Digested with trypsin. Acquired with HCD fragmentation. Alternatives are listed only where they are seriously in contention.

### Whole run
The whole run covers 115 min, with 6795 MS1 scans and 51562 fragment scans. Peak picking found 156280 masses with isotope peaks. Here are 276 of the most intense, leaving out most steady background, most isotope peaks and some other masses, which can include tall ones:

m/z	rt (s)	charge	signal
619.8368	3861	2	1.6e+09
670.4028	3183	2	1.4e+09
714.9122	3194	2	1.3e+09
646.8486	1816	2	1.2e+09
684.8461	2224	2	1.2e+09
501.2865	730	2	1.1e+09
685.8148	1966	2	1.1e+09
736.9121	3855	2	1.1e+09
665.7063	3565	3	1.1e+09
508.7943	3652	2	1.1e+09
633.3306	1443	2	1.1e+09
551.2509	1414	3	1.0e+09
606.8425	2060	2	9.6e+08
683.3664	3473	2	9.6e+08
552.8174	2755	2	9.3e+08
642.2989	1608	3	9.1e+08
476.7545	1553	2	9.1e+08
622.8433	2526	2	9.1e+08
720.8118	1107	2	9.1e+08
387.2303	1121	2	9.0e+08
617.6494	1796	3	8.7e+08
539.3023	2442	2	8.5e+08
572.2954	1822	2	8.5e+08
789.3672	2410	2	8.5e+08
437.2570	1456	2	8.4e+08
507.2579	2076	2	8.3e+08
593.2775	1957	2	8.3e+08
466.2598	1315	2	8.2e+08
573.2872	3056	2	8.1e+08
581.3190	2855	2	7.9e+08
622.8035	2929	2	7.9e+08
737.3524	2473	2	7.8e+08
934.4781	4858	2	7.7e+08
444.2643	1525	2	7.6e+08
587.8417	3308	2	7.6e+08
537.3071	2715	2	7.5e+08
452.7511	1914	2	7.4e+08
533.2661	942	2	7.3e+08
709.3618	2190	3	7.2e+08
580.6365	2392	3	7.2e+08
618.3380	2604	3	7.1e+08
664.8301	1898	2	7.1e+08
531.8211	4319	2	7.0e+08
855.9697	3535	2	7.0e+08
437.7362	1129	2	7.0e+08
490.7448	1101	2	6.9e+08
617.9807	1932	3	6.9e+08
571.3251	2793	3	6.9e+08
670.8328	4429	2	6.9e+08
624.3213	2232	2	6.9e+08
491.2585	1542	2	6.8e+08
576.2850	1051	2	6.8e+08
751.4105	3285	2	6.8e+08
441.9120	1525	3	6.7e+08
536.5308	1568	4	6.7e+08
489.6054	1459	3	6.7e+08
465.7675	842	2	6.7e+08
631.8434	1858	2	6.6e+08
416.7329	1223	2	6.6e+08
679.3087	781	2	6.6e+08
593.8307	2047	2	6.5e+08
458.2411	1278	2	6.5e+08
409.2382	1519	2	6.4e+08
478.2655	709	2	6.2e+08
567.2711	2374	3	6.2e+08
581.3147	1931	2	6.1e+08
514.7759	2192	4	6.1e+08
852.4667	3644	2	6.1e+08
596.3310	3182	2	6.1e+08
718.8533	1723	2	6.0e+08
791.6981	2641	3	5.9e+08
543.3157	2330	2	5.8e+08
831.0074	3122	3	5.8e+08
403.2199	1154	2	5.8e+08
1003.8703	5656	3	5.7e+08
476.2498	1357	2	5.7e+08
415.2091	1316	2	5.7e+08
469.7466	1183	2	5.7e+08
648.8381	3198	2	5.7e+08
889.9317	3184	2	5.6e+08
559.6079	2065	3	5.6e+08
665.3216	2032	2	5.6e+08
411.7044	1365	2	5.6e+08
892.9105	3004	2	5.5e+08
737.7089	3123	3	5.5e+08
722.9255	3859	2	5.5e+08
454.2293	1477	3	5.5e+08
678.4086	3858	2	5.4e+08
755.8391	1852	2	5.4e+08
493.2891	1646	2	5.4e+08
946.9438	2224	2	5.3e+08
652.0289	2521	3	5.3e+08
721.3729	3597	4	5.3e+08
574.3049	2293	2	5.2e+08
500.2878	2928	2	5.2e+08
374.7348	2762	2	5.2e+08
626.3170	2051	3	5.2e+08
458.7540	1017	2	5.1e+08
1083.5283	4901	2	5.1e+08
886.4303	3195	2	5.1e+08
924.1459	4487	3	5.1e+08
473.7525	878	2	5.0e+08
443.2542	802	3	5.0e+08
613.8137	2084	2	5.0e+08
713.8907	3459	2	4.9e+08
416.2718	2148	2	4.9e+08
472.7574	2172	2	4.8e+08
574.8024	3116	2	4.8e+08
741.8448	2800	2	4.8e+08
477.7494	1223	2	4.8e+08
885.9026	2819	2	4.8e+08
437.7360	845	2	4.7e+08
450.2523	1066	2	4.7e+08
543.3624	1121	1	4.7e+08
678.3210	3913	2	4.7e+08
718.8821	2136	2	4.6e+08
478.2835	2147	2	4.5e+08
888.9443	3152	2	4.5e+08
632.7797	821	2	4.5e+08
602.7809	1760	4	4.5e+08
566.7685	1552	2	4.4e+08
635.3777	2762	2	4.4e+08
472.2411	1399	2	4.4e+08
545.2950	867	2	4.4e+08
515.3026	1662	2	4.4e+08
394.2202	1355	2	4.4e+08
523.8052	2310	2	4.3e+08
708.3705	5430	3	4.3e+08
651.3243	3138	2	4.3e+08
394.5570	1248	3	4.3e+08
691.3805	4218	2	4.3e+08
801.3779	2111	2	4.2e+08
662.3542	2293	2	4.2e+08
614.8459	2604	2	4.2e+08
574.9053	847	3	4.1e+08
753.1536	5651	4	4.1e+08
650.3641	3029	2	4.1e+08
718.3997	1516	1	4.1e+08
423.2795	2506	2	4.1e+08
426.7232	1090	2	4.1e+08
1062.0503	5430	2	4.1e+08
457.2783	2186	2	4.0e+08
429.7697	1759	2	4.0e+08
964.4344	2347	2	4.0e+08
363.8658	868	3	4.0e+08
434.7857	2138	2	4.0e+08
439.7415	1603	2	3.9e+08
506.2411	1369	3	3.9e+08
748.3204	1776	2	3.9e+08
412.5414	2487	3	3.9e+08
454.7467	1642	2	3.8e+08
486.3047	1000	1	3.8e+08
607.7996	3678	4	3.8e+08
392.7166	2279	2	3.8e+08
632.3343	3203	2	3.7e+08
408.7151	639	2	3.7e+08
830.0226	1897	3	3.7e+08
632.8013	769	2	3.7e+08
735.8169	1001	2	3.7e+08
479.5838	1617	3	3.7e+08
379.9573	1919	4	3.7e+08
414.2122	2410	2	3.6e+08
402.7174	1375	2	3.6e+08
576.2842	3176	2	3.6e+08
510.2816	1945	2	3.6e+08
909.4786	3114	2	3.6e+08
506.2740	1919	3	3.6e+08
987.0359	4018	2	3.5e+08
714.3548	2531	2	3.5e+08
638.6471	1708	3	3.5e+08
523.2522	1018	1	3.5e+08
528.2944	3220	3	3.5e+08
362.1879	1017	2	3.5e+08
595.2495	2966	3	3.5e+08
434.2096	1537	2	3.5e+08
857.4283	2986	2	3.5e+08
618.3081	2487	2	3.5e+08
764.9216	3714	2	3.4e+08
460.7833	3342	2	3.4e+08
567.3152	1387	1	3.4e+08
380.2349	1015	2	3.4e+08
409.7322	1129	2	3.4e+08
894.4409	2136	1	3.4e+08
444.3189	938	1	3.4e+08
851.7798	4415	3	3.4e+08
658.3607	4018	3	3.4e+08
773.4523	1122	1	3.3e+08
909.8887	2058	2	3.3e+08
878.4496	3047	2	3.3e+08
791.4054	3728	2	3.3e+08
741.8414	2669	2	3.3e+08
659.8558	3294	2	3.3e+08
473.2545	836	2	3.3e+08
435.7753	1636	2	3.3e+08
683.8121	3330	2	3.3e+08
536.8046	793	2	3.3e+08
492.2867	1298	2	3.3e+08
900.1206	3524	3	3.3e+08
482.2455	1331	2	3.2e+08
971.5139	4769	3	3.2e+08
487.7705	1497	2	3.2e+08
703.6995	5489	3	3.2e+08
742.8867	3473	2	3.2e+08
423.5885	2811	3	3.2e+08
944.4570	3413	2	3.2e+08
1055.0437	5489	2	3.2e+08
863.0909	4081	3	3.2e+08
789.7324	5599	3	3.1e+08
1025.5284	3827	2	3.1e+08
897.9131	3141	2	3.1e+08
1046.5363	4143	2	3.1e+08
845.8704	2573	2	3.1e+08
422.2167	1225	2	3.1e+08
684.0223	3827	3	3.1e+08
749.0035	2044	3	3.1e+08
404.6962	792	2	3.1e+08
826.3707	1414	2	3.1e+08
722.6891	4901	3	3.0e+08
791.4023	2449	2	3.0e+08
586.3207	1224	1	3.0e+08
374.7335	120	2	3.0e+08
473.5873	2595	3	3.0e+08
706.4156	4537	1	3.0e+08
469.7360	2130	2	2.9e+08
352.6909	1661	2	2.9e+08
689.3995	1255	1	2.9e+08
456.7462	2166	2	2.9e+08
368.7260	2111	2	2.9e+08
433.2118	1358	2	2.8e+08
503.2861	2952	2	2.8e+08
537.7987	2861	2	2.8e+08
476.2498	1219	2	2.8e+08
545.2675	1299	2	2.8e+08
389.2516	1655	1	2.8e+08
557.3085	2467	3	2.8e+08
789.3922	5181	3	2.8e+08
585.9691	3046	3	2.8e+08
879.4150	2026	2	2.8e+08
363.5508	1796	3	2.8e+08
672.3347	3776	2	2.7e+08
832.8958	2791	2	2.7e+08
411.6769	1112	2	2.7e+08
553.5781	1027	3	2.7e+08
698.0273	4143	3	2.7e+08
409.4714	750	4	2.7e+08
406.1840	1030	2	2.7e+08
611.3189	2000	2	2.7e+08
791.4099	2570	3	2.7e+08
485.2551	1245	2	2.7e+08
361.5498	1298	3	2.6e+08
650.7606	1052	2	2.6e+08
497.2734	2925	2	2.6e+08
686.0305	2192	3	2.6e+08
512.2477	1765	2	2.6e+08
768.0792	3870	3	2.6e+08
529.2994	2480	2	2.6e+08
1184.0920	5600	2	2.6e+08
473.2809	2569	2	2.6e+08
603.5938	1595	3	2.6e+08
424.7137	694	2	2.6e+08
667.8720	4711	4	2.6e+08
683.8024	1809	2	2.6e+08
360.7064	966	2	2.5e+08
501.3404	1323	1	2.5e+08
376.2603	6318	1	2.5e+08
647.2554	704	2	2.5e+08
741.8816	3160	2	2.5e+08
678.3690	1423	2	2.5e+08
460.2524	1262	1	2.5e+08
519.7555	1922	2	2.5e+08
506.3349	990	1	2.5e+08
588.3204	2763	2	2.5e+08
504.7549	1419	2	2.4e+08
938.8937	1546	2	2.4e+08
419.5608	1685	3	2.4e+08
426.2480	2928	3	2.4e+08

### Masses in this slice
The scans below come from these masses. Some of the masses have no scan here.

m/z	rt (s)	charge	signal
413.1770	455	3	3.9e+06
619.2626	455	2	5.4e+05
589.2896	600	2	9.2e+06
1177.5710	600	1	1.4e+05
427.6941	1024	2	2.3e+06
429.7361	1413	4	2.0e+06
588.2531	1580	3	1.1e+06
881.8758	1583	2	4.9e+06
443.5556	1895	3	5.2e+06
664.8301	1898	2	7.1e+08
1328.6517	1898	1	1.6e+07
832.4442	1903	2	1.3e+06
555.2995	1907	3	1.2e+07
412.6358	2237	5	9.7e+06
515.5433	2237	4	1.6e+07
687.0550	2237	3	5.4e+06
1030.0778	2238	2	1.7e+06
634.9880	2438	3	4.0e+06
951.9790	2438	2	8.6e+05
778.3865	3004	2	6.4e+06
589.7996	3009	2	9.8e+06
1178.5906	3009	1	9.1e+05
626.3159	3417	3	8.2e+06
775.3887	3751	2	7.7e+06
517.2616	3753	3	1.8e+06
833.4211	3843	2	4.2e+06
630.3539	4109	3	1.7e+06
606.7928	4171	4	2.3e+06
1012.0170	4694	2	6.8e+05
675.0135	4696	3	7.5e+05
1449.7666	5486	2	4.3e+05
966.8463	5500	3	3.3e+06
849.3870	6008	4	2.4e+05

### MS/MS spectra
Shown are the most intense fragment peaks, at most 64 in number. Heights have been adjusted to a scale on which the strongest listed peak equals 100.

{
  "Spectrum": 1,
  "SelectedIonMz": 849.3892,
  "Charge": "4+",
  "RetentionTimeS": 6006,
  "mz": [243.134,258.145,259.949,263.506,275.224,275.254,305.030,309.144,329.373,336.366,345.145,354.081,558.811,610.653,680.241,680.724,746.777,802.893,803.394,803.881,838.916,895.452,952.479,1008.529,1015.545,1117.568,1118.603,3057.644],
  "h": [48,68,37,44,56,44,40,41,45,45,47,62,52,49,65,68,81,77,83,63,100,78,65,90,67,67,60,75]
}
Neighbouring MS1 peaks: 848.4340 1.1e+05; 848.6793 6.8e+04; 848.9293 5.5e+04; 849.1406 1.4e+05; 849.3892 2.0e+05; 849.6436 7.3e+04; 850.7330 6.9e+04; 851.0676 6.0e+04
Putative IDs: no peptide assigned

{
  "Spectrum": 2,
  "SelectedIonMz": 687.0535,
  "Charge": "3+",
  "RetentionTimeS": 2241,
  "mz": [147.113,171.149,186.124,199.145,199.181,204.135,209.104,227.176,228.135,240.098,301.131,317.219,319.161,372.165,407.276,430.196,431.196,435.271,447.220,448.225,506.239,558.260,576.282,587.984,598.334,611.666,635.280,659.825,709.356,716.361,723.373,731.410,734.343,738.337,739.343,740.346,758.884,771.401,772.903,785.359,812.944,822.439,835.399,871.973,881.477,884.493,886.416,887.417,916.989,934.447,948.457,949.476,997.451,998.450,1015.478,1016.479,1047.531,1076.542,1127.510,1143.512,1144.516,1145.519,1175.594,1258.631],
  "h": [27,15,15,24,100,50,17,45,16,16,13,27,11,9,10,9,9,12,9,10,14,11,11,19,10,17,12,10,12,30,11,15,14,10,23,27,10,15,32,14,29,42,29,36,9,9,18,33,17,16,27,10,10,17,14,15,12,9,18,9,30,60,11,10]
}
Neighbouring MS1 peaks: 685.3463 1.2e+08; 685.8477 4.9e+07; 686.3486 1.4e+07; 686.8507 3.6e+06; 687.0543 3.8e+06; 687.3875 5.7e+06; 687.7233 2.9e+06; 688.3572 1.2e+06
Putative IDs:
* LLAHYHDNVRPDIVVLGK - very strong, 99%
Matched peaks: y1 (147.113); y2-H2O (186.124); a2 (199.181); y2 (204.135); b2 (227.176); y3 (317.219); internal AHY (372.165); a4 (407.276); b4 (435.271); y15+++ (587.984); b5 (598.334); y16+++ (611.666); b12++ (716.361); y13++ (731.410); b13++ (772.903); y14++ (812.944); b14++ (822.439); b15++ (871.973); y15++ (881.477); y16++ (916.989)
Likely co-fragmented peptide: VVVQLTVEPM(+15.99)SR (2+, m/z 687.38): b2 (199.145); y4 (506.239); y5 (635.280); y7 (835.399); y9 (1076.542)

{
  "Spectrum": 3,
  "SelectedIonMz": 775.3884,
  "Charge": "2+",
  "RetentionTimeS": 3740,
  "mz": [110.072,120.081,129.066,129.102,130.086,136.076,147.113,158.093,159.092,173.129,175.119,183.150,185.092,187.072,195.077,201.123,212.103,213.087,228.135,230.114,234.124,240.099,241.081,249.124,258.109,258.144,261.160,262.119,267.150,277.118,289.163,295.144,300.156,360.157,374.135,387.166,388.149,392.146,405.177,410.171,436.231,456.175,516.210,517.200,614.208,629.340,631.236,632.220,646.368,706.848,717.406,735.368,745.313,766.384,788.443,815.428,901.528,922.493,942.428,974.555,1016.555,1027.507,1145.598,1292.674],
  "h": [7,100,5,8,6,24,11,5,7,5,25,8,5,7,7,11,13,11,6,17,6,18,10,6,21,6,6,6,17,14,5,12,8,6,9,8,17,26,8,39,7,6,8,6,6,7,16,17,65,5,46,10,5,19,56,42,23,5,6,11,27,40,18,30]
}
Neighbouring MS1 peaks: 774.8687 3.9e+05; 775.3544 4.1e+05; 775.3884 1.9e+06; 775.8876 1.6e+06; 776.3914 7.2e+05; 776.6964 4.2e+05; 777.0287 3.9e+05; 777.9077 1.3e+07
Putative IDs:
* QEFEDLAAPIFNR - very strong, 99%
Matched peaks: F immonium (120.081); y1-NH3 (158.093); y1 (175.119); a2 (230.114); internal FN-CO (234.124); b2-H2O (240.099); b2-NH3 (241.081); internal EF-CO (249.124); b2 (258.109); internal IF (261.160); internal FN (262.119); internal EF (277.118); y2 (289.163); internal DLA (300.156); internal FED-H2O (374.135); b3-H2O (387.166); b3-NH3 (388.149); internal FED (392.146); b3 (405.177); y3 (436.231); b4-H2O (516.210); y5-NH3 (629.340); b5-H2O (631.236); b5-NH3 (632.220); y5 (646.368); y6 (717.406); b6-NH3 (745.313); parent-H2O++ (766.384); y7 (788.443); y8 (901.528); y9 (1016.555); y10 (1145.598); y11 (1292.674)

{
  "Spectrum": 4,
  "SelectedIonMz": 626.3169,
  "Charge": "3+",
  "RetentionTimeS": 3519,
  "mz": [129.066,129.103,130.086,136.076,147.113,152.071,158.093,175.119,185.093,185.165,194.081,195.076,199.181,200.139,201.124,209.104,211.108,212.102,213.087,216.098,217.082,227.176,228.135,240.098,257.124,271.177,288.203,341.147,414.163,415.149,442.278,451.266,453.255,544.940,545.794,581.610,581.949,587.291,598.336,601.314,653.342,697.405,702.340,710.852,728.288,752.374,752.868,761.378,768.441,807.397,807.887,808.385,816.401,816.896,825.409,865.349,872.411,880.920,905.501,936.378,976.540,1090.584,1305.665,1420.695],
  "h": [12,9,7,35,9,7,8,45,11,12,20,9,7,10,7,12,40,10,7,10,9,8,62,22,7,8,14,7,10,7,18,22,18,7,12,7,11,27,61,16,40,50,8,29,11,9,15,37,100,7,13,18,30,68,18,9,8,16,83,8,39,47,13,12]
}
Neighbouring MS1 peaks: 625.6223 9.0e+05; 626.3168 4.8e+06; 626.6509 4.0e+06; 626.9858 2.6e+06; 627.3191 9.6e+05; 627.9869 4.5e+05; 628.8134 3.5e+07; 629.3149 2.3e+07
Putative IDs:
* VQQTDSQNAHAVFYLR - very strong, 99%
Matched peaks: Y immonium (136.076); y1-NH3 (158.093); y1 (175.119); a2 (200.139); internal AH (209.104); b2-NH3 (211.108); internal SQ (216.098); internal TD (217.082); b2 (228.135); internal QQ (257.124); y2-NH3 (271.177); y2 (288.203); y3 (451.266); y7++ (453.255); y9++ (545.794); y4 (598.336); y10-NH3++ (601.314); y11++ (653.342); y5 (697.405); y12-NH3++ (702.340); y12++ (710.852); y13-H2O++ (752.374); y13-NH3++ (752.868); y13++ (761.378); y6 (768.441); y14-H2O++ (816.401); y14-NH3++ (816.896); y14++ (825.409); y15-NH3++ (880.920); y7 (905.501); y8 (976.540); y9 (1090.584); y11 (1305.665); y12 (1420.695)

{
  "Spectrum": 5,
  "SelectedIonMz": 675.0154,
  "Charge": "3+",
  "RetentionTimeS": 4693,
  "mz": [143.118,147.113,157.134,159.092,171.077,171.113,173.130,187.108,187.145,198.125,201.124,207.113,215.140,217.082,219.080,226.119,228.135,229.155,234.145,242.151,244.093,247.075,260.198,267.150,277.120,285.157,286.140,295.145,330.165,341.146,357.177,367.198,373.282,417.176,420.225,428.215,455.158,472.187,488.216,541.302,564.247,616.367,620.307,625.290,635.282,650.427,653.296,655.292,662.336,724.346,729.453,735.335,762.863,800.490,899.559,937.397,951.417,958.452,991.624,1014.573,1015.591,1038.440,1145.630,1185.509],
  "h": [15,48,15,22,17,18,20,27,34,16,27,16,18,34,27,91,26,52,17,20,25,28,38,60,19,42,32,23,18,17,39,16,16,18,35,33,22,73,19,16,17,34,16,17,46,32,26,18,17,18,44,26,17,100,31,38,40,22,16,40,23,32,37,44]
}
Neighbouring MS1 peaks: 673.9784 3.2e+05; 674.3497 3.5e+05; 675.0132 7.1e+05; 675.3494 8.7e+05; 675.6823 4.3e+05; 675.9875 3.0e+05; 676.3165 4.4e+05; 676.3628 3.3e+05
Putative IDs:
* FFEGTAPQMDVALNEILK - very strong, 99%
Matched peaks: y1 (147.113); y3++ (187.145); y2 (260.198); a2 (267.150); internal DVA (286.140); b2 (295.145); internal LNE (357.177); y3 (373.282); internal ALNE (428.215); internal PQMD (472.187); b5-H2O (564.247); y5 (616.367); b6-H2O (635.282); b6 (653.296); y6 (729.453); y7 (800.490); y8 (899.559); y10 (1145.630)
Likely co-fragmented peptide: NGLVSEIQFSSEDAEWSK (3+, m/z 675.99): y2 (234.145); b3 (285.157); y3 (420.225); y5 (620.307); y6 (735.335); y9 (1038.440); y10 (1185.509)

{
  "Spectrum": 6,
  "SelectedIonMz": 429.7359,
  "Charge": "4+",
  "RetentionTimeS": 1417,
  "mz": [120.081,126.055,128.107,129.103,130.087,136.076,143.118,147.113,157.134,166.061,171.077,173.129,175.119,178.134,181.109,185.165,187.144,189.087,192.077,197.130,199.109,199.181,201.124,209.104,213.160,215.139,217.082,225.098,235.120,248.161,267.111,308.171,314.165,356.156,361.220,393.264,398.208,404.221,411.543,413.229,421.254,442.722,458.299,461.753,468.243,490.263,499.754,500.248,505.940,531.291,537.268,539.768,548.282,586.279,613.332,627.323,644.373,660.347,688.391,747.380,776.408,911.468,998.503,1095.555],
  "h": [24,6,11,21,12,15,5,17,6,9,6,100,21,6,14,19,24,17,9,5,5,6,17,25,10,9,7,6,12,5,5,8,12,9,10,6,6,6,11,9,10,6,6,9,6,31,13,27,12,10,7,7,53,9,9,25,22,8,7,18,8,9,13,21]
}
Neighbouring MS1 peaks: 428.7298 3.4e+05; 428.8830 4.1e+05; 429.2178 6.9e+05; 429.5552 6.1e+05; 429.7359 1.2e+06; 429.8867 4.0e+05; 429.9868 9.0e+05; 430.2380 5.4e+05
Putative IDs:
* SILVAHPSGNIHEVSR - very strong, 99%
Matched peaks: a2 (173.129); y1 (175.119); internal AH-CO (181.109); internal LV-CO (185.165); b2 (201.124); internal AH (209.104); internal LV (213.160); internal HP (235.120); internal HE (267.111); internal VAH (308.171); y5++ (314.165); internal PSGN (356.156); y3 (361.220); y11+++ (411.543); internal LVAH (421.254); y13+++ (468.243); y4 (490.263); y9++ (499.754); y14+++ (505.940); y10-NH3++ (539.768); y10++ (548.282); y5 (627.323); y8 (911.468); y9 (998.503); y10 (1095.555)

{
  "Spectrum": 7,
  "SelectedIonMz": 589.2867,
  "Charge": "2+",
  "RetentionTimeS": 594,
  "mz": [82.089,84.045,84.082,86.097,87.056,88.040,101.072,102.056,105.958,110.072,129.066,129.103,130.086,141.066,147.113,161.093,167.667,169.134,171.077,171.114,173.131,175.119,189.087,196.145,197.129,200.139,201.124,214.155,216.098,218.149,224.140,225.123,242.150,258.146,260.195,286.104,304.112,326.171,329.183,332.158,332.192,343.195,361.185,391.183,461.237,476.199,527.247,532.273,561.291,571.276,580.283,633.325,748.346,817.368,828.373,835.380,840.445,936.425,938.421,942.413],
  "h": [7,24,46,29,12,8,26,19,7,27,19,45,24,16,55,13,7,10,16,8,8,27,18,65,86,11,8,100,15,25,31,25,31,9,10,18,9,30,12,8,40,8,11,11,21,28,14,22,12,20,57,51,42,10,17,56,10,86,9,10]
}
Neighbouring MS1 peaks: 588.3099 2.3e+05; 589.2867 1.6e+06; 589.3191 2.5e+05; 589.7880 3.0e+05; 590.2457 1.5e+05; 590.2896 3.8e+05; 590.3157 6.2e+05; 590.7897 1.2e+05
Putative IDs:
* QLTSDTAENAK - strong, 90%
Matched peaks: E-H2O immonium (84.045); K-NH3 immonium (84.082); L/I immonium (86.097); N immonium (87.056); D immonium (88.040); a1 (101.072); E immonium (102.056); y1-H2O (129.103); y1-NH3 (130.086); y1 (147.113); internal TS-CO (161.093); internal TS-H2O (171.077); internal TS (189.087); y2-H2O (200.139); y2-NH3 (201.124); a2 (214.155); y2 (218.149); b2-H2O (224.140); b2-NH3 (225.123); b2 (242.150); internal TSD-H2O (286.104); internal TSD (304.112); b3-NH3 (326.171); y3 (332.192); b3 (343.195); y4 (461.237); b5-H2O (527.247); y5 (532.273); parent-H2O++ (580.283); y6 (633.325); y7 (748.346); y8-H2O (817.368); b8-H2O (828.373); y8 (835.380); y9 (936.425); b9-H2O (942.413)

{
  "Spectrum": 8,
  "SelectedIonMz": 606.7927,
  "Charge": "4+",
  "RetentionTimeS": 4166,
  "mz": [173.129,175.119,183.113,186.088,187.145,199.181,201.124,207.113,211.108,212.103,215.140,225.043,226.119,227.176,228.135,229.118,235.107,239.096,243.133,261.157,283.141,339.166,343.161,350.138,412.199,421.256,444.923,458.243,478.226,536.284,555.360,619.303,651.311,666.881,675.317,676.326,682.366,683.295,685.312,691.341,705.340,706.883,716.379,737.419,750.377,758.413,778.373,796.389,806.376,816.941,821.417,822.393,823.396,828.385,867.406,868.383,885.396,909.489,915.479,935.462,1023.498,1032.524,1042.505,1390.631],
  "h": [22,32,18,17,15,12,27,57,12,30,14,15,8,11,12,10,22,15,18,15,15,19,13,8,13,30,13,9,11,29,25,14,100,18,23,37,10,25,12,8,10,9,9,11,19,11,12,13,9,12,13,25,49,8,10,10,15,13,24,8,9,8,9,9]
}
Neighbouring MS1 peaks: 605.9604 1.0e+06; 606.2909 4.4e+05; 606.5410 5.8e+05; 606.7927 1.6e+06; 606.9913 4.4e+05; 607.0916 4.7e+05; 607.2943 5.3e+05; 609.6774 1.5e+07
Putative IDs:
* AYDGVGDFVHETVPNAVDDFVR picked at isotope +2 - strong, 90%
Matched peaks: y1 (175.119); a2 (207.113); b2 (235.107); internal PNA (283.141); b3 (350.138); y3 (421.256); y4 (536.284); y5 (651.311); y6 (750.377); y7 (821.417); y8 (935.462); y9 (1032.524); b13 (1390.631)

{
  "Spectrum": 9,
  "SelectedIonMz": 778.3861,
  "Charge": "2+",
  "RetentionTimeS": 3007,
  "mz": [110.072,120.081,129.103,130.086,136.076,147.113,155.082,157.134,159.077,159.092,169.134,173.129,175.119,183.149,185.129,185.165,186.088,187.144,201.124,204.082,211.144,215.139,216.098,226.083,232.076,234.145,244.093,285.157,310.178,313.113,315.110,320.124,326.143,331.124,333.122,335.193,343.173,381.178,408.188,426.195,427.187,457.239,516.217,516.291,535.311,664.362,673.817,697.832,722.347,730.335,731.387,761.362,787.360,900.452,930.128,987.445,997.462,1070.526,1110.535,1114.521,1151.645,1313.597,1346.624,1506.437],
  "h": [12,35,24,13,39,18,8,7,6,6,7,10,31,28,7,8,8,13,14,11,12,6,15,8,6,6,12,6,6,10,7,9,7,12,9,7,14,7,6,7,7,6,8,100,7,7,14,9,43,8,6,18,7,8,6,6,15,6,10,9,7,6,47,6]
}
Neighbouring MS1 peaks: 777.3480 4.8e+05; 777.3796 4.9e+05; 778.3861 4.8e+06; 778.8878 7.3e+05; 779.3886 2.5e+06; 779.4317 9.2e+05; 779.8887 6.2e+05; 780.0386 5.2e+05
Putative IDs:
* QDSILSMDESLTSK picked at isotope +2 - strong, 90%
Matched peaks: y1-H2O (129.103); y1-NH3 (130.086); y1 (147.113); a2 (216.098); b2-H2O (226.083); y2 (234.145); b2 (244.093); b3-H2O (313.113); b3 (331.124); y3 (335.193); b4-H2O (426.195); b4-NH3 (427.187); y5 (535.311); y7-H2O (761.362); y10 (1110.535)

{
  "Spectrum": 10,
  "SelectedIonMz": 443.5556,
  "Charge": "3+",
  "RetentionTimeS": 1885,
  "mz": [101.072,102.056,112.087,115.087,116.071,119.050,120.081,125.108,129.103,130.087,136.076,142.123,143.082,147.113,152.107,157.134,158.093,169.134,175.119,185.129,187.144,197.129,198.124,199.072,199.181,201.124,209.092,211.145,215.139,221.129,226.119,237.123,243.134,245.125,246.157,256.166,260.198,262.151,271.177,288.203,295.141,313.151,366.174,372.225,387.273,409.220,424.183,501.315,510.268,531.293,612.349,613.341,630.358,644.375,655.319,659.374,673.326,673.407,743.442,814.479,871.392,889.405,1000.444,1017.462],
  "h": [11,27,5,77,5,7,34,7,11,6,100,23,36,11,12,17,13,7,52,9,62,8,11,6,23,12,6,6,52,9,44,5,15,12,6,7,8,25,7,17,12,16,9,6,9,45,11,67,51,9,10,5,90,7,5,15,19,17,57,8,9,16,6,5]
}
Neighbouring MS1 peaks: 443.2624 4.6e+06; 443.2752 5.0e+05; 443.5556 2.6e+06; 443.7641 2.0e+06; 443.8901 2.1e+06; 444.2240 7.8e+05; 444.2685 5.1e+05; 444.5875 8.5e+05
Putative IDs:
* LTPQSEYTFSR - very strong, 99%
Matched peaks: Q immonium (101.072); E immonium (102.056); R-NH3 immonium (112.087); F immonium (120.081); Y immonium (136.076); y1-NH3 (158.093); y1 (175.119); a2 (187.144); b2-H2O (197.129); b2 (215.139); y2-NH3 (245.125); y2 (262.151); internal PQS-H2O (295.141); internal PQS (313.151); y3 (409.220); y4 (510.268); y5-H2O (655.319); y5 (673.326); y7-H2O (871.392); y7 (889.405); y8-NH3 (1000.444); y8 (1017.462)

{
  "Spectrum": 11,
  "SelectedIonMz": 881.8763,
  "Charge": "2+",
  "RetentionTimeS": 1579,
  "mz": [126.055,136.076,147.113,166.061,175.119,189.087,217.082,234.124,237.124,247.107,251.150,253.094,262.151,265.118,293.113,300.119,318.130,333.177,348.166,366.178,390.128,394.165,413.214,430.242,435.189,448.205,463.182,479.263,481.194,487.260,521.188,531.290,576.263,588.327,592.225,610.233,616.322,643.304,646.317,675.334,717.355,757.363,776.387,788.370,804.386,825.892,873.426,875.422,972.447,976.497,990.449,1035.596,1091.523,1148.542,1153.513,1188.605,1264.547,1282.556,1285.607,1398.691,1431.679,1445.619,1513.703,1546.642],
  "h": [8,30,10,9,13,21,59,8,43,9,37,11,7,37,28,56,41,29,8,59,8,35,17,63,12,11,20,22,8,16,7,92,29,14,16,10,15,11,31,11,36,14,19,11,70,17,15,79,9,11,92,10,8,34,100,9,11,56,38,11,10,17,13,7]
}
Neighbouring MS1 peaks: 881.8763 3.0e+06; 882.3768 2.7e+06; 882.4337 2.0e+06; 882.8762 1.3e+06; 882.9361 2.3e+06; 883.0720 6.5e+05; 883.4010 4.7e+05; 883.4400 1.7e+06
Putative IDs:
* SETYEYDASADTPASR - very strong, 99%
Matched peaks: Y immonium (136.076); y1 (175.119); a2 (189.087); b2 (217.082); internal TY-CO (237.124); internal TY-H2O (247.107); y2 (262.151); internal TY (265.118); internal YE (293.113); b3-H2O (300.119); b3 (318.130); y4-NH3 (413.214); y4 (430.242); b4-H2O (463.182); b4 (481.194); y5 (531.290); b5-H2O (592.225); b5 (610.233); y6 (646.317); y7 (717.355); y8 (804.386); y9 (875.422); y10-H2O (972.447); y10 (990.449); y11 (1153.513); y12-H2O (1264.547); y12 (1282.556); y13 (1445.619)
Likely co-fragmented peptide: LHDLHGDSITVGADGEK (2+, m/z 882.43): y1 (147.113); b2 (251.150); y3 (333.177); b3 (366.178); y4 (448.205); b4 (479.263); y6 (576.263); b5 (616.322); y7 (675.334); b7 (788.370); y10 (976.497); y11 (1091.523); y12 (1148.542); b11 (1188.605); y13 (1285.607); y14 (1398.691); b14 (1431.679)

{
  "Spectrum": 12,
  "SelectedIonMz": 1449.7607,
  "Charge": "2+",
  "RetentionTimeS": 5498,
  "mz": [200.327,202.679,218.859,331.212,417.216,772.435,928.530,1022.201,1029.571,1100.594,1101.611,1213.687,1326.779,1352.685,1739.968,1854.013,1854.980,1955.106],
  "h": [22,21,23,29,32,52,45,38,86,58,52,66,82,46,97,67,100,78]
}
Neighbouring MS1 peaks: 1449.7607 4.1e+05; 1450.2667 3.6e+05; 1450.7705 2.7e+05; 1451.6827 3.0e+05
Putative IDs:
* SGSNVSQGDITIQDAVLLATGVNIDVVGR - strong, 90%
Matched peaks: y3 (331.212); y7 (772.435); y9 (928.530); y10 (1029.571); y11 (1100.594); y12 (1213.687); y13 (1326.779); y17 (1739.968)

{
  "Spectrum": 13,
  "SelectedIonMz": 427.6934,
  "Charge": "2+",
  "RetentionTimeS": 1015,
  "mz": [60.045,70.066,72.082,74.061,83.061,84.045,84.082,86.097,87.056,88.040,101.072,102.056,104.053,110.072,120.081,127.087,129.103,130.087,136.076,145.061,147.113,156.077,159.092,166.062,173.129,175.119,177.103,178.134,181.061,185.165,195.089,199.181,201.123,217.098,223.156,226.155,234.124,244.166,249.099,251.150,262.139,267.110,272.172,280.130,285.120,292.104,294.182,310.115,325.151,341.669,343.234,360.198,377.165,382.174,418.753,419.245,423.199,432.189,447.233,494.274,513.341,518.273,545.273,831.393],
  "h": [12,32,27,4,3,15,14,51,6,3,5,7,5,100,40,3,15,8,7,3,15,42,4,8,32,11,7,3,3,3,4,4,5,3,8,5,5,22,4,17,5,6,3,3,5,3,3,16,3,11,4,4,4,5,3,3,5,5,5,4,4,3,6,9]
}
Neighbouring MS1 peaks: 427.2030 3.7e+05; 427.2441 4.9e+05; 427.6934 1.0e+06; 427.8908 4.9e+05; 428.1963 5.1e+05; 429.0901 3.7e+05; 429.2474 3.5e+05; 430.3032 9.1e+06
Putative IDs:
* DGHLFEH - very strong, 98%
Matched peaks: E-H2O immonium (84.045); L/I immonium (86.097); a1 (88.040); E immonium (102.056); H immonium (110.072); F immonium (120.081); a2 (145.061); y1 (156.077); internal GH (195.089); internal HL-CO (223.156); internal HL (251.150); y2-H2O (267.110); y2 (285.120); b3-H2O (292.104); b3 (310.115); y5++ (341.669); b4 (423.199); y3 (432.189); y4 (545.273)

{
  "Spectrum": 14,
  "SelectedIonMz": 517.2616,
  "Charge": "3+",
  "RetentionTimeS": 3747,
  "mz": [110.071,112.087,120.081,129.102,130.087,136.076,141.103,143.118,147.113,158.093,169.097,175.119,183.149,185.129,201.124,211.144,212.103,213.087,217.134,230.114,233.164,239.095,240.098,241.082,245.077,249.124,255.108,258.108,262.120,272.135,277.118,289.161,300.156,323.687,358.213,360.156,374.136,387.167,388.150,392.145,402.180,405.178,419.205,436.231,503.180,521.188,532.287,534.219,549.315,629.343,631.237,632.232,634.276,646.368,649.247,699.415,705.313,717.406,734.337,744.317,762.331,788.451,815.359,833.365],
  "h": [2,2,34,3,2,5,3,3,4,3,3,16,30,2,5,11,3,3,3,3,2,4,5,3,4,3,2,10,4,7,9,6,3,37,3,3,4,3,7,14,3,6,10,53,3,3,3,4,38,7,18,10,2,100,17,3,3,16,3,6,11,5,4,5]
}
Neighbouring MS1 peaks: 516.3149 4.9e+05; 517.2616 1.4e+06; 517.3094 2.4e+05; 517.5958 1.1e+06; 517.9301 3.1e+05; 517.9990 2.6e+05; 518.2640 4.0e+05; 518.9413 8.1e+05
The same neutral mass as scan 3, at another charge and at about the same time. Recurring here: scan 3's b2, b3, y1, y2, y3, y5 and y6.
Putative IDs:
* QEFEDLAAPIFNR - very strong, 99%
Matched peaks: R-NH3 immonium (112.087); F immonium (120.081); internal AP-CO (141.103); y1-NH3 (158.093); internal AP (169.097); y1 (175.119); internal PI-CO (183.149); internal LA (185.129); internal PI (211.144); a2 (230.114); b2-H2O (240.098); b2-NH3 (241.082); internal ED (245.077); internal EF-CO (249.124); b2 (258.108); internal FN (262.120); y2-NH3 (272.135); internal EF (277.118); y2 (289.161); internal DLA (300.156); y5++ (323.687); internal PIF (358.213); internal FED-H2O (374.136); b3-H2O (387.167); b3-NH3 (388.150); internal FED (392.145); b3 (405.178); y3-NH3 (419.205); y3 (436.231); internal EFED (521.188); y4-NH3 (532.287); b4 (534.219); y4 (549.315); y5-NH3 (629.343); b5-H2O (631.237); y5 (646.368); b5 (649.247); y6 (717.406); a6 (734.337); b6-H2O (744.317); b6 (762.331); b7-H2O (815.359); b7 (833.365)

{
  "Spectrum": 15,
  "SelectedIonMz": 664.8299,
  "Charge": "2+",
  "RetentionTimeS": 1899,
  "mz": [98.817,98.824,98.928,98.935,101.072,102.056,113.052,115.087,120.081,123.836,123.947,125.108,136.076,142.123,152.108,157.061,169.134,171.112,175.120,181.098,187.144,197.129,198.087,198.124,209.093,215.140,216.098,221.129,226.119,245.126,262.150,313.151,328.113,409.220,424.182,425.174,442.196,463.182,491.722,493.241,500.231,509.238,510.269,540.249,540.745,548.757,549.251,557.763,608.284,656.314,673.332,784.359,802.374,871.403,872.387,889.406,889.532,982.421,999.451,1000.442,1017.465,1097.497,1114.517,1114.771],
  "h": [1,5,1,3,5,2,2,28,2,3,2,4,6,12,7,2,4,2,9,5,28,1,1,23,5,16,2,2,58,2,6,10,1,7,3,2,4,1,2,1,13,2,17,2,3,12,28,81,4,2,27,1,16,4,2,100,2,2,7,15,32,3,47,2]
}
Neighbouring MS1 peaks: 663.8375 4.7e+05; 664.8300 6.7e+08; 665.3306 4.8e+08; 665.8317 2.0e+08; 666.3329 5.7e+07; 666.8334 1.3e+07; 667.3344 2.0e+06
Same neutral mass as scan 10, in a different charge state and at about the same time. Recurring here: that scan's b2, y1, y2, y3, y4, y5, y7 and y8.
Putative IDs:
* LTPQSEYTFSR - very strong, 99%
Matched peaks: Q immonium (101.072); E immonium (102.056); F immonium (120.081); Y immonium (136.076); y1 (175.120); a2 (187.144); b2-H2O (197.129); internal QS-H2O (198.087); internal PQ-CO (198.124); b2 (215.140); internal QS (216.098); internal PQ (226.119); y2-NH3 (245.126); y2 (262.150); internal PQS (313.151); y3 (409.220); internal PQSE (442.196); y4-NH3 (493.241); y8-H2O++ (500.231); y8++ (509.238); y4 (510.269); y9-H2O++ (548.757); y9-NH3++ (549.251); y9++ (557.763); y10++ (608.284); y5 (673.332); y6-H2O (784.359); y6 (802.374); y7-H2O (871.403); y7-NH3 (872.387); y7 (889.406); y8-H2O (999.451); y8-NH3 (1000.442); y8 (1017.465); y9-NH3 (1097.497); y9 (1114.517)

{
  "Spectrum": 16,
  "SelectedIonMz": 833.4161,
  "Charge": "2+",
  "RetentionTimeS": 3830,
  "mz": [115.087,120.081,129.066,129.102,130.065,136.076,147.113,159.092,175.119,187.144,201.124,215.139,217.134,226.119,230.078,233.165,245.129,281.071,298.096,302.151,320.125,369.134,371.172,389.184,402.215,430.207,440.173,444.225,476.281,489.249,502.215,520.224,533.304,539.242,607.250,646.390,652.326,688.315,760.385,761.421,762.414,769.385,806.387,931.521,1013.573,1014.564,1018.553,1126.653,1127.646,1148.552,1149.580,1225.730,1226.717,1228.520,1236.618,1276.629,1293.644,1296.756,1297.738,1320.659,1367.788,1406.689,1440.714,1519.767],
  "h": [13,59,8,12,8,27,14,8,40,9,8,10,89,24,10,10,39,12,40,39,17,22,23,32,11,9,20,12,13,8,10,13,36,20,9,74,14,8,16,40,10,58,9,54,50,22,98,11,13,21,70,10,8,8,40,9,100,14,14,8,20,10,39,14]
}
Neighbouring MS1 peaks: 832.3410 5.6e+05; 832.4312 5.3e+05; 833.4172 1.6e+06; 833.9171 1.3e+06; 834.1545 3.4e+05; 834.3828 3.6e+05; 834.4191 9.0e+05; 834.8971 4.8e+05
Putative IDs:
* GAPFGSMSVADLGSLTR - very strong, 99%
Matched peaks: F immonium (120.081); b2 (129.066); y1 (175.119); internal LT-CO (187.144); internal SL (201.124); internal LT (215.139); internal PF-CO (217.134); b3 (226.119); internal PF (245.129); internal PFG (302.151); internal PFGS (389.184); a5 (402.215); b5 (430.207); y4 (476.281); internal PFGSM (520.224); y5 (533.304); internal PFGSMS (607.250); y6 (646.390); y15-H2O++ (760.385); y7 (761.421); y15++ (769.385); y9 (931.521); y10 (1018.553); y11 (1149.580); y12 (1236.618); y13-NH3 (1276.629); y13 (1293.644); y14 (1440.714); y15-H2O (1519.767)

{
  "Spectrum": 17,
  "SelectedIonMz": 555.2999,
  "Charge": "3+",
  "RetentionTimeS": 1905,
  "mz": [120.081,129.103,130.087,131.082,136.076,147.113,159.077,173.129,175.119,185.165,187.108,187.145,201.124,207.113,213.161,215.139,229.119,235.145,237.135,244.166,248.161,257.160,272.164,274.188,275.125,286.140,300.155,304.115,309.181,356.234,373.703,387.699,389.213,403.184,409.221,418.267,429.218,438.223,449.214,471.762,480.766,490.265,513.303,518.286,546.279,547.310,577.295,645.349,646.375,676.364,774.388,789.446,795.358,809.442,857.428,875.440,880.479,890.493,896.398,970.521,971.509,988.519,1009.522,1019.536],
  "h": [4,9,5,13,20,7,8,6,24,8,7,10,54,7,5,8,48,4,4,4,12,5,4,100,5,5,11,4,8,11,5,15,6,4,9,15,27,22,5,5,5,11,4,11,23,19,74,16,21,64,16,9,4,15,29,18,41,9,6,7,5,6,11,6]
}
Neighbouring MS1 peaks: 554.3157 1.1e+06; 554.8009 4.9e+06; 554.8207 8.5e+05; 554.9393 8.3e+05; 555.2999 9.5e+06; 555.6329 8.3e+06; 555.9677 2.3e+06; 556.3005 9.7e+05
Putative IDs:
* SALHHVETIVSTDVR - very strong, 99%
Matched peaks: a2 (131.082); b2 (159.077); y1 (175.119); internal IV-CO (185.165); internal VS (187.108); internal TI-CO (187.145); internal VE-CO (201.124); internal IV (213.161); internal TI (215.139); internal VE (229.119); internal HV (237.135); a3 (244.166); y2-NH3 (257.160); b3 (272.164); y2 (274.188); internal HH (275.125); internal STD (304.115); b7++ (387.699); y3 (389.213); internal VSTD (403.184); b4 (409.221); b8-H2O++ (429.218); b8++ (438.223); y4 (490.265); a5 (518.286); b5 (546.279); y5 (577.295); b6 (645.349); y6 (676.364); b7 (774.388); y7 (789.446); b8-H2O (857.428); b8 (875.440); y8 (890.493); b9-H2O (970.521); b9 (988.519); y9 (1019.536)

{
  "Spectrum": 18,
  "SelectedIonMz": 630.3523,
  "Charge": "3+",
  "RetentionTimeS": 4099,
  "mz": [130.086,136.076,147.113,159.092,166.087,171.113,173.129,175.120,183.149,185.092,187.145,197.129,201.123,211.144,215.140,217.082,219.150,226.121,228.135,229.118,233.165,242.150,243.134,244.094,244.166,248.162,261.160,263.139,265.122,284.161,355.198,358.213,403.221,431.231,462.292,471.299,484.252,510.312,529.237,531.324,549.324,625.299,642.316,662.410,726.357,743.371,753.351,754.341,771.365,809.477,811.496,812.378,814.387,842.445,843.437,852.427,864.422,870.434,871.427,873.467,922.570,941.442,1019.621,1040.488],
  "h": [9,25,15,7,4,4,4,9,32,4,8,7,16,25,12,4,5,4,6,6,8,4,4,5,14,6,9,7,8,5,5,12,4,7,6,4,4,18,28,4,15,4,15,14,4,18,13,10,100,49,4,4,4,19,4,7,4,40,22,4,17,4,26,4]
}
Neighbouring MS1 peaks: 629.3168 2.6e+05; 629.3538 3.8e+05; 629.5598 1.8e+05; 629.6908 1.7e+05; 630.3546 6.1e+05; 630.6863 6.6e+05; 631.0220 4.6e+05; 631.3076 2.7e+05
Putative IDs:
* QREDIEVPLFISTLTK - very strong, 99%
Matched peaks: y1-NH3 (130.086); y1 (147.113); internal IS-CO (173.129); internal PL-CO (183.149); internal TL-CO (187.145); internal VP (197.129); internal IS (201.123); internal PL (211.144); internal TL (215.140); internal DI (229.118); internal LF-CO (233.165); internal IE (243.134); y2 (248.162); internal LF (261.160); b4++ (265.122); internal PLF (358.213); internal STLT (403.221); y4 (462.292); internal PLFI (471.299); b8++ (484.252); y9++ (510.312); b4 (529.237); y5 (549.324); b5-NH3 (625.299); b5 (642.316); y6 (662.410); a6 (743.371); b6-H2O (753.351); b6-NH3 (754.341); b6 (771.365); y7 (809.477); b7-H2O (852.427); b7 (870.434); y8 (922.570); y9 (1019.621)

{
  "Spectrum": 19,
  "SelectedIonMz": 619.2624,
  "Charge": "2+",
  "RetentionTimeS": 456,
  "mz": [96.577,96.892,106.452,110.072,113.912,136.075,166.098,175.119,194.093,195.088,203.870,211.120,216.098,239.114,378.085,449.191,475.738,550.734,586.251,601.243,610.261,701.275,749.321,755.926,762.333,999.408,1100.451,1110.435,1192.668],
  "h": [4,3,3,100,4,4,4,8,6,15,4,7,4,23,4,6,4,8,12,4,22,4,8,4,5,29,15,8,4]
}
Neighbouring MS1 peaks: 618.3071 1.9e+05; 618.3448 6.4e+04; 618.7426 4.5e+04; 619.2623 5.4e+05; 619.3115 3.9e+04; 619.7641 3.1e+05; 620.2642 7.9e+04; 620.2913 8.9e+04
Putative IDs:
* HTSYYHGGC(+57.02)R - very strong, 99%
Matched peaks: H immonium (110.072); Y immonium (136.075); y1 (175.119); internal HG (195.088); a2 (211.120); b2 (239.114); y4 (449.191); y9++ (550.734); y5 (586.251); parent-H2O++ (610.261); y6 (749.321); y8 (999.408); y9 (1100.451)

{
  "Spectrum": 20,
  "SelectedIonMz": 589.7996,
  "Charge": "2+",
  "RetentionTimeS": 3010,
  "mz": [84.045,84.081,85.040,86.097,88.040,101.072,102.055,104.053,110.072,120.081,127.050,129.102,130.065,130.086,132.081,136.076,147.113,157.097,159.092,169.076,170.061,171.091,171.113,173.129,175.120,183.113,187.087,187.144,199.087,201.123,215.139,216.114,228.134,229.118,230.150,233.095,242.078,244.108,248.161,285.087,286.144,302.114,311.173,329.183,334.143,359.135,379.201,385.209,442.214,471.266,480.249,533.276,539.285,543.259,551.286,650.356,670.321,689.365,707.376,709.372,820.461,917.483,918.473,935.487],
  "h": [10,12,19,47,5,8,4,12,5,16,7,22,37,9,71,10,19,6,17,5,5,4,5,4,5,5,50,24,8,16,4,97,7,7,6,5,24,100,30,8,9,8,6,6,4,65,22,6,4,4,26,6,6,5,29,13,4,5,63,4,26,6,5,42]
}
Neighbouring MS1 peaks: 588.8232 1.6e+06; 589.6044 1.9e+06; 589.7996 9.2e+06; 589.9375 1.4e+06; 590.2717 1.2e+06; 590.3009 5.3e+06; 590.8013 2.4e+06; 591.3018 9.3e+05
Putative IDs:
* GWDLGVATMTK - very strong, 99%
Matched peaks: K-NH3 immonium (84.081); L/I immonium (86.097); D immonium (88.040); M immonium (104.053); y1-H2O (129.102); y1-NH3 (130.086); y1 (147.113); internal GV (157.097); W immonium (159.092); internal LG (171.113); internal DL-CO (201.123); a2 (216.114); internal GVA (228.134); internal DL (229.118); y2-H2O (230.150); internal TM (233.095); b2 (244.108); y2 (248.161); internal WD (302.114); internal GVAT (329.183); internal TMT (334.143); b3 (359.135); y3 (379.201); internal DLGV (385.209); y4 (480.249); y5-H2O (533.276); y5 (551.286); y6 (650.356); y7-H2O (689.365); y7 (707.376); y8 (820.461); y9-H2O (917.483); y9 (935.487)

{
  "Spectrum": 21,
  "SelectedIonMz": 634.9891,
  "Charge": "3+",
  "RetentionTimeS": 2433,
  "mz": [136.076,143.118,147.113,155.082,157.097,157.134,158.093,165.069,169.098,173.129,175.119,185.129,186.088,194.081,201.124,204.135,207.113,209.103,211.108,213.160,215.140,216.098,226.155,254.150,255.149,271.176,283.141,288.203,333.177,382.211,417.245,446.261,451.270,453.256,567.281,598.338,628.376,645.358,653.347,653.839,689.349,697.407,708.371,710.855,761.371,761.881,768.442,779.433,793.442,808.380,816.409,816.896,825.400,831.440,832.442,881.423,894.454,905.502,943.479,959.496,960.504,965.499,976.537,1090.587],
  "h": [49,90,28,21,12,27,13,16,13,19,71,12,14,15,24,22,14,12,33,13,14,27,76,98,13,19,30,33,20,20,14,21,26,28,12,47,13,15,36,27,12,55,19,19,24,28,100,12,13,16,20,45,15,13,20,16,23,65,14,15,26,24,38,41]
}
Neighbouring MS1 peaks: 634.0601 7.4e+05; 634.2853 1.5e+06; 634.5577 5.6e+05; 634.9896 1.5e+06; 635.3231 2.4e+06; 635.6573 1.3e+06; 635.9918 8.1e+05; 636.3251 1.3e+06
Relative to scan 4, the neutral mass is about 26.02 Da heavier. Shared peaks include that scan's y7, y7++, y8, y9, y11++, y12++, y13++ and y14++. Shifted by that mass: scan 4's b2 to 254.150.
Putative IDs:
* (+26.02)-VQQTDSQNAHAVFYLR - strong, 90%
Matched peaks: Y immonium (136.076); y1-NH3 (158.093); y1 (175.119); internal NA (186.088); internal AH (209.103); internal SQ (216.098); a2 (226.155); b2 (254.150); y2-NH3 (271.176); y2 (288.203); b3 (382.211); y3 (451.270); y7++ (453.256); y4 (598.338); y11++ (653.347); y5 (697.407); y12++ (710.855); y13++ (761.371); y6 (768.442); b14++ (808.380); y14-H2O++ (816.409); y14-NH3++ (816.896); y14++ (825.400); y7 (905.502); y8 (976.537); y9 (1090.587)

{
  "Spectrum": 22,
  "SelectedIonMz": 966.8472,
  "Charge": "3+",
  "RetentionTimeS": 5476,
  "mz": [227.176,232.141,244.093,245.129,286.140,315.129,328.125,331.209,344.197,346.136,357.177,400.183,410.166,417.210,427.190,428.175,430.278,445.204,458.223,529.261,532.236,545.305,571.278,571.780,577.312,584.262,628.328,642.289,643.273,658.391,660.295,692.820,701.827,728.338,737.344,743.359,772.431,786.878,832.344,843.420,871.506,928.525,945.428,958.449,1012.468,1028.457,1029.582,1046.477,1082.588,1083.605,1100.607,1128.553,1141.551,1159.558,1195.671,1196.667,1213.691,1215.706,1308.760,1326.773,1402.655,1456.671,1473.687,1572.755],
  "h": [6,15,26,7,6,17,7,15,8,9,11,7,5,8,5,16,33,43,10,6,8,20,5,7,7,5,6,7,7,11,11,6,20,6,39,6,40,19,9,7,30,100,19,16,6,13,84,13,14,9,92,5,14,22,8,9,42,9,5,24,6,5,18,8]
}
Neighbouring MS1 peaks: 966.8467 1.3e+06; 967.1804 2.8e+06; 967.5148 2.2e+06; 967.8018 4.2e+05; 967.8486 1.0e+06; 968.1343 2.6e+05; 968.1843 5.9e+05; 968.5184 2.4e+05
The same neutral mass as scan 12, in a different charge state and at about the same time. Recurring here: that scan's y3, y7, y9, y11, y12 and y13.
Putative IDs:
* SGSNVSQGDITIQDAVLLATGVNIDVVGR - very strong, 99%
Matched peaks: internal LL (227.176); y2 (232.141); internal QD (244.093); internal GDI (286.140); internal QDA (315.129); b4-H2O (328.125); y3 (331.209); b4 (346.136); internal IQD (357.177); a5 (417.210); b5-H2O (427.190); b5-NH3 (428.175); y4 (430.278); b5 (445.204); internal TIQD (458.223); b6 (532.236); y5 (545.305); b7-H2O (642.289); b7-NH3 (643.273); y6 (658.391); b7 (660.295); y7 (772.431); b9 (832.344); y8 (871.506); y9 (928.525); b10 (945.428); b11-H2O (1028.457); b11 (1046.477); y11-H2O (1082.588); y11 (1100.607); b12-H2O (1141.551); b12 (1159.558); y12-H2O (1195.671); y12-NH3 (1196.667); y12 (1213.691); y13-H2O (1308.760); y13 (1326.773); b14 (1402.655); b15-NH3 (1456.671); b15 (1473.687); b16 (1572.755)

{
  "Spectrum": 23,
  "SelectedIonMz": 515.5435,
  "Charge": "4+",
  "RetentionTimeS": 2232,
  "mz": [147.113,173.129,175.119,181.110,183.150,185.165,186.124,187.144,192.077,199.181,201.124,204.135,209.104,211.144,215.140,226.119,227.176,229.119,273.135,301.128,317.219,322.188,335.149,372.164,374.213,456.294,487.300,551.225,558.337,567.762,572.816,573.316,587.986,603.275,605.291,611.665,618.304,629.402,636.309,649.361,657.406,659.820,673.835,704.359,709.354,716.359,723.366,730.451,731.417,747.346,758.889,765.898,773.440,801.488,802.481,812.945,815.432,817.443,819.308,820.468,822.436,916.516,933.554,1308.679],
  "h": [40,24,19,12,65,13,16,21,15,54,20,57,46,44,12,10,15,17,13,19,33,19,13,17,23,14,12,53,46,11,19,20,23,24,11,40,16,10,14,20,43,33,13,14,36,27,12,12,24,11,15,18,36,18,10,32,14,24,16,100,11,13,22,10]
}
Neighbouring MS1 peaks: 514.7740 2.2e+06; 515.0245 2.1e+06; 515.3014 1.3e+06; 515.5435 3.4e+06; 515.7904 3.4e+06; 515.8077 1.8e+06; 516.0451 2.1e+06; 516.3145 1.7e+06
Same neutral mass as scan 2, at another charge and at about the same time. The peaks in common include that scan's b14++, y1, y2, y3, y13++, y14++, y15+++ and y16+++.
Putative IDs:
* LLAHYHDNVRPDIVVLGK - very strong, 99%
Matched peaks: y1 (147.113); y2-H2O (186.124); a2 (199.181); y2 (204.135); b2 (227.176); y3 (317.219); internal LAH (322.188); y15+++ (587.986); y16+++ (611.665); y17+++ (649.361); b12++ (716.359); y13++ (731.417); y14++ (812.945); b14++ (822.436)

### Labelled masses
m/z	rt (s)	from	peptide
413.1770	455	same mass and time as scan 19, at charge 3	HTSYYHGGC(+57.02)R
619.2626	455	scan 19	HTSYYHGGC(+57.02)R
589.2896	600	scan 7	QLTSDTAENAK
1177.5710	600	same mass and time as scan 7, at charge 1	QLTSDTAENAK
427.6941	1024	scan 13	DGHLFEH
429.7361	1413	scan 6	SILVAHPSGNIHEVSR
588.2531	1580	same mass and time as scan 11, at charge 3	SETYEYDASADTPASR
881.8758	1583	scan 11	SETYEYDASADTPASR
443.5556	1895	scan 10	LTPQSEYTFSR
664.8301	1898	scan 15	LTPQSEYTFSR
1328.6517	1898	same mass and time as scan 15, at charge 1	LTPQSEYTFSR
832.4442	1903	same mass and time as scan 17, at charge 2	SALHHVETIVSTDVR
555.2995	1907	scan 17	SALHHVETIVSTDVR
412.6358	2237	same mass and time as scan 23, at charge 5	LLAHYHDNVRPDIVVLGK
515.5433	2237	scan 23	LLAHYHDNVRPDIVVLGK
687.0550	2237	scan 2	LLAHYHDNVRPDIVVLGK
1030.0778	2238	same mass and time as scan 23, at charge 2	LLAHYHDNVRPDIVVLGK
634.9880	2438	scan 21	(+26.02)-VQQTDSQNAHAVFYLR
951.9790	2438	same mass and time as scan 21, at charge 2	(+26.02)-VQQTDSQNAHAVFYLR
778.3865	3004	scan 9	QDSILSMDESLTSK picked at isotope +2
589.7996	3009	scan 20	GWDLGVATMTK
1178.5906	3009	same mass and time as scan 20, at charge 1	GWDLGVATMTK
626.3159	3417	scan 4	VQQTDSQNAHAVFYLR
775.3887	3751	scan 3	QEFEDLAAPIFNR
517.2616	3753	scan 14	QEFEDLAAPIFNR
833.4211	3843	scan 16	GAPFGSMSVADLGSLTR
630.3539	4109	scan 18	QREDIEVPLFISTLTK
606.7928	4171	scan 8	AYDGVGDFVHETVPNAVDDFVR picked at isotope +2
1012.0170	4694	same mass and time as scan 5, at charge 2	FFEGTAPQMDVALNEILK
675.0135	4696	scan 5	FFEGTAPQMDVALNEILK
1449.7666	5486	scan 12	SGSNVSQGDITIQDAVLLATGVNIDVVGR
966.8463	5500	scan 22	SGSNVSQGDITIQDAVLLATGVNIDVVGR
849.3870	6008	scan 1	no label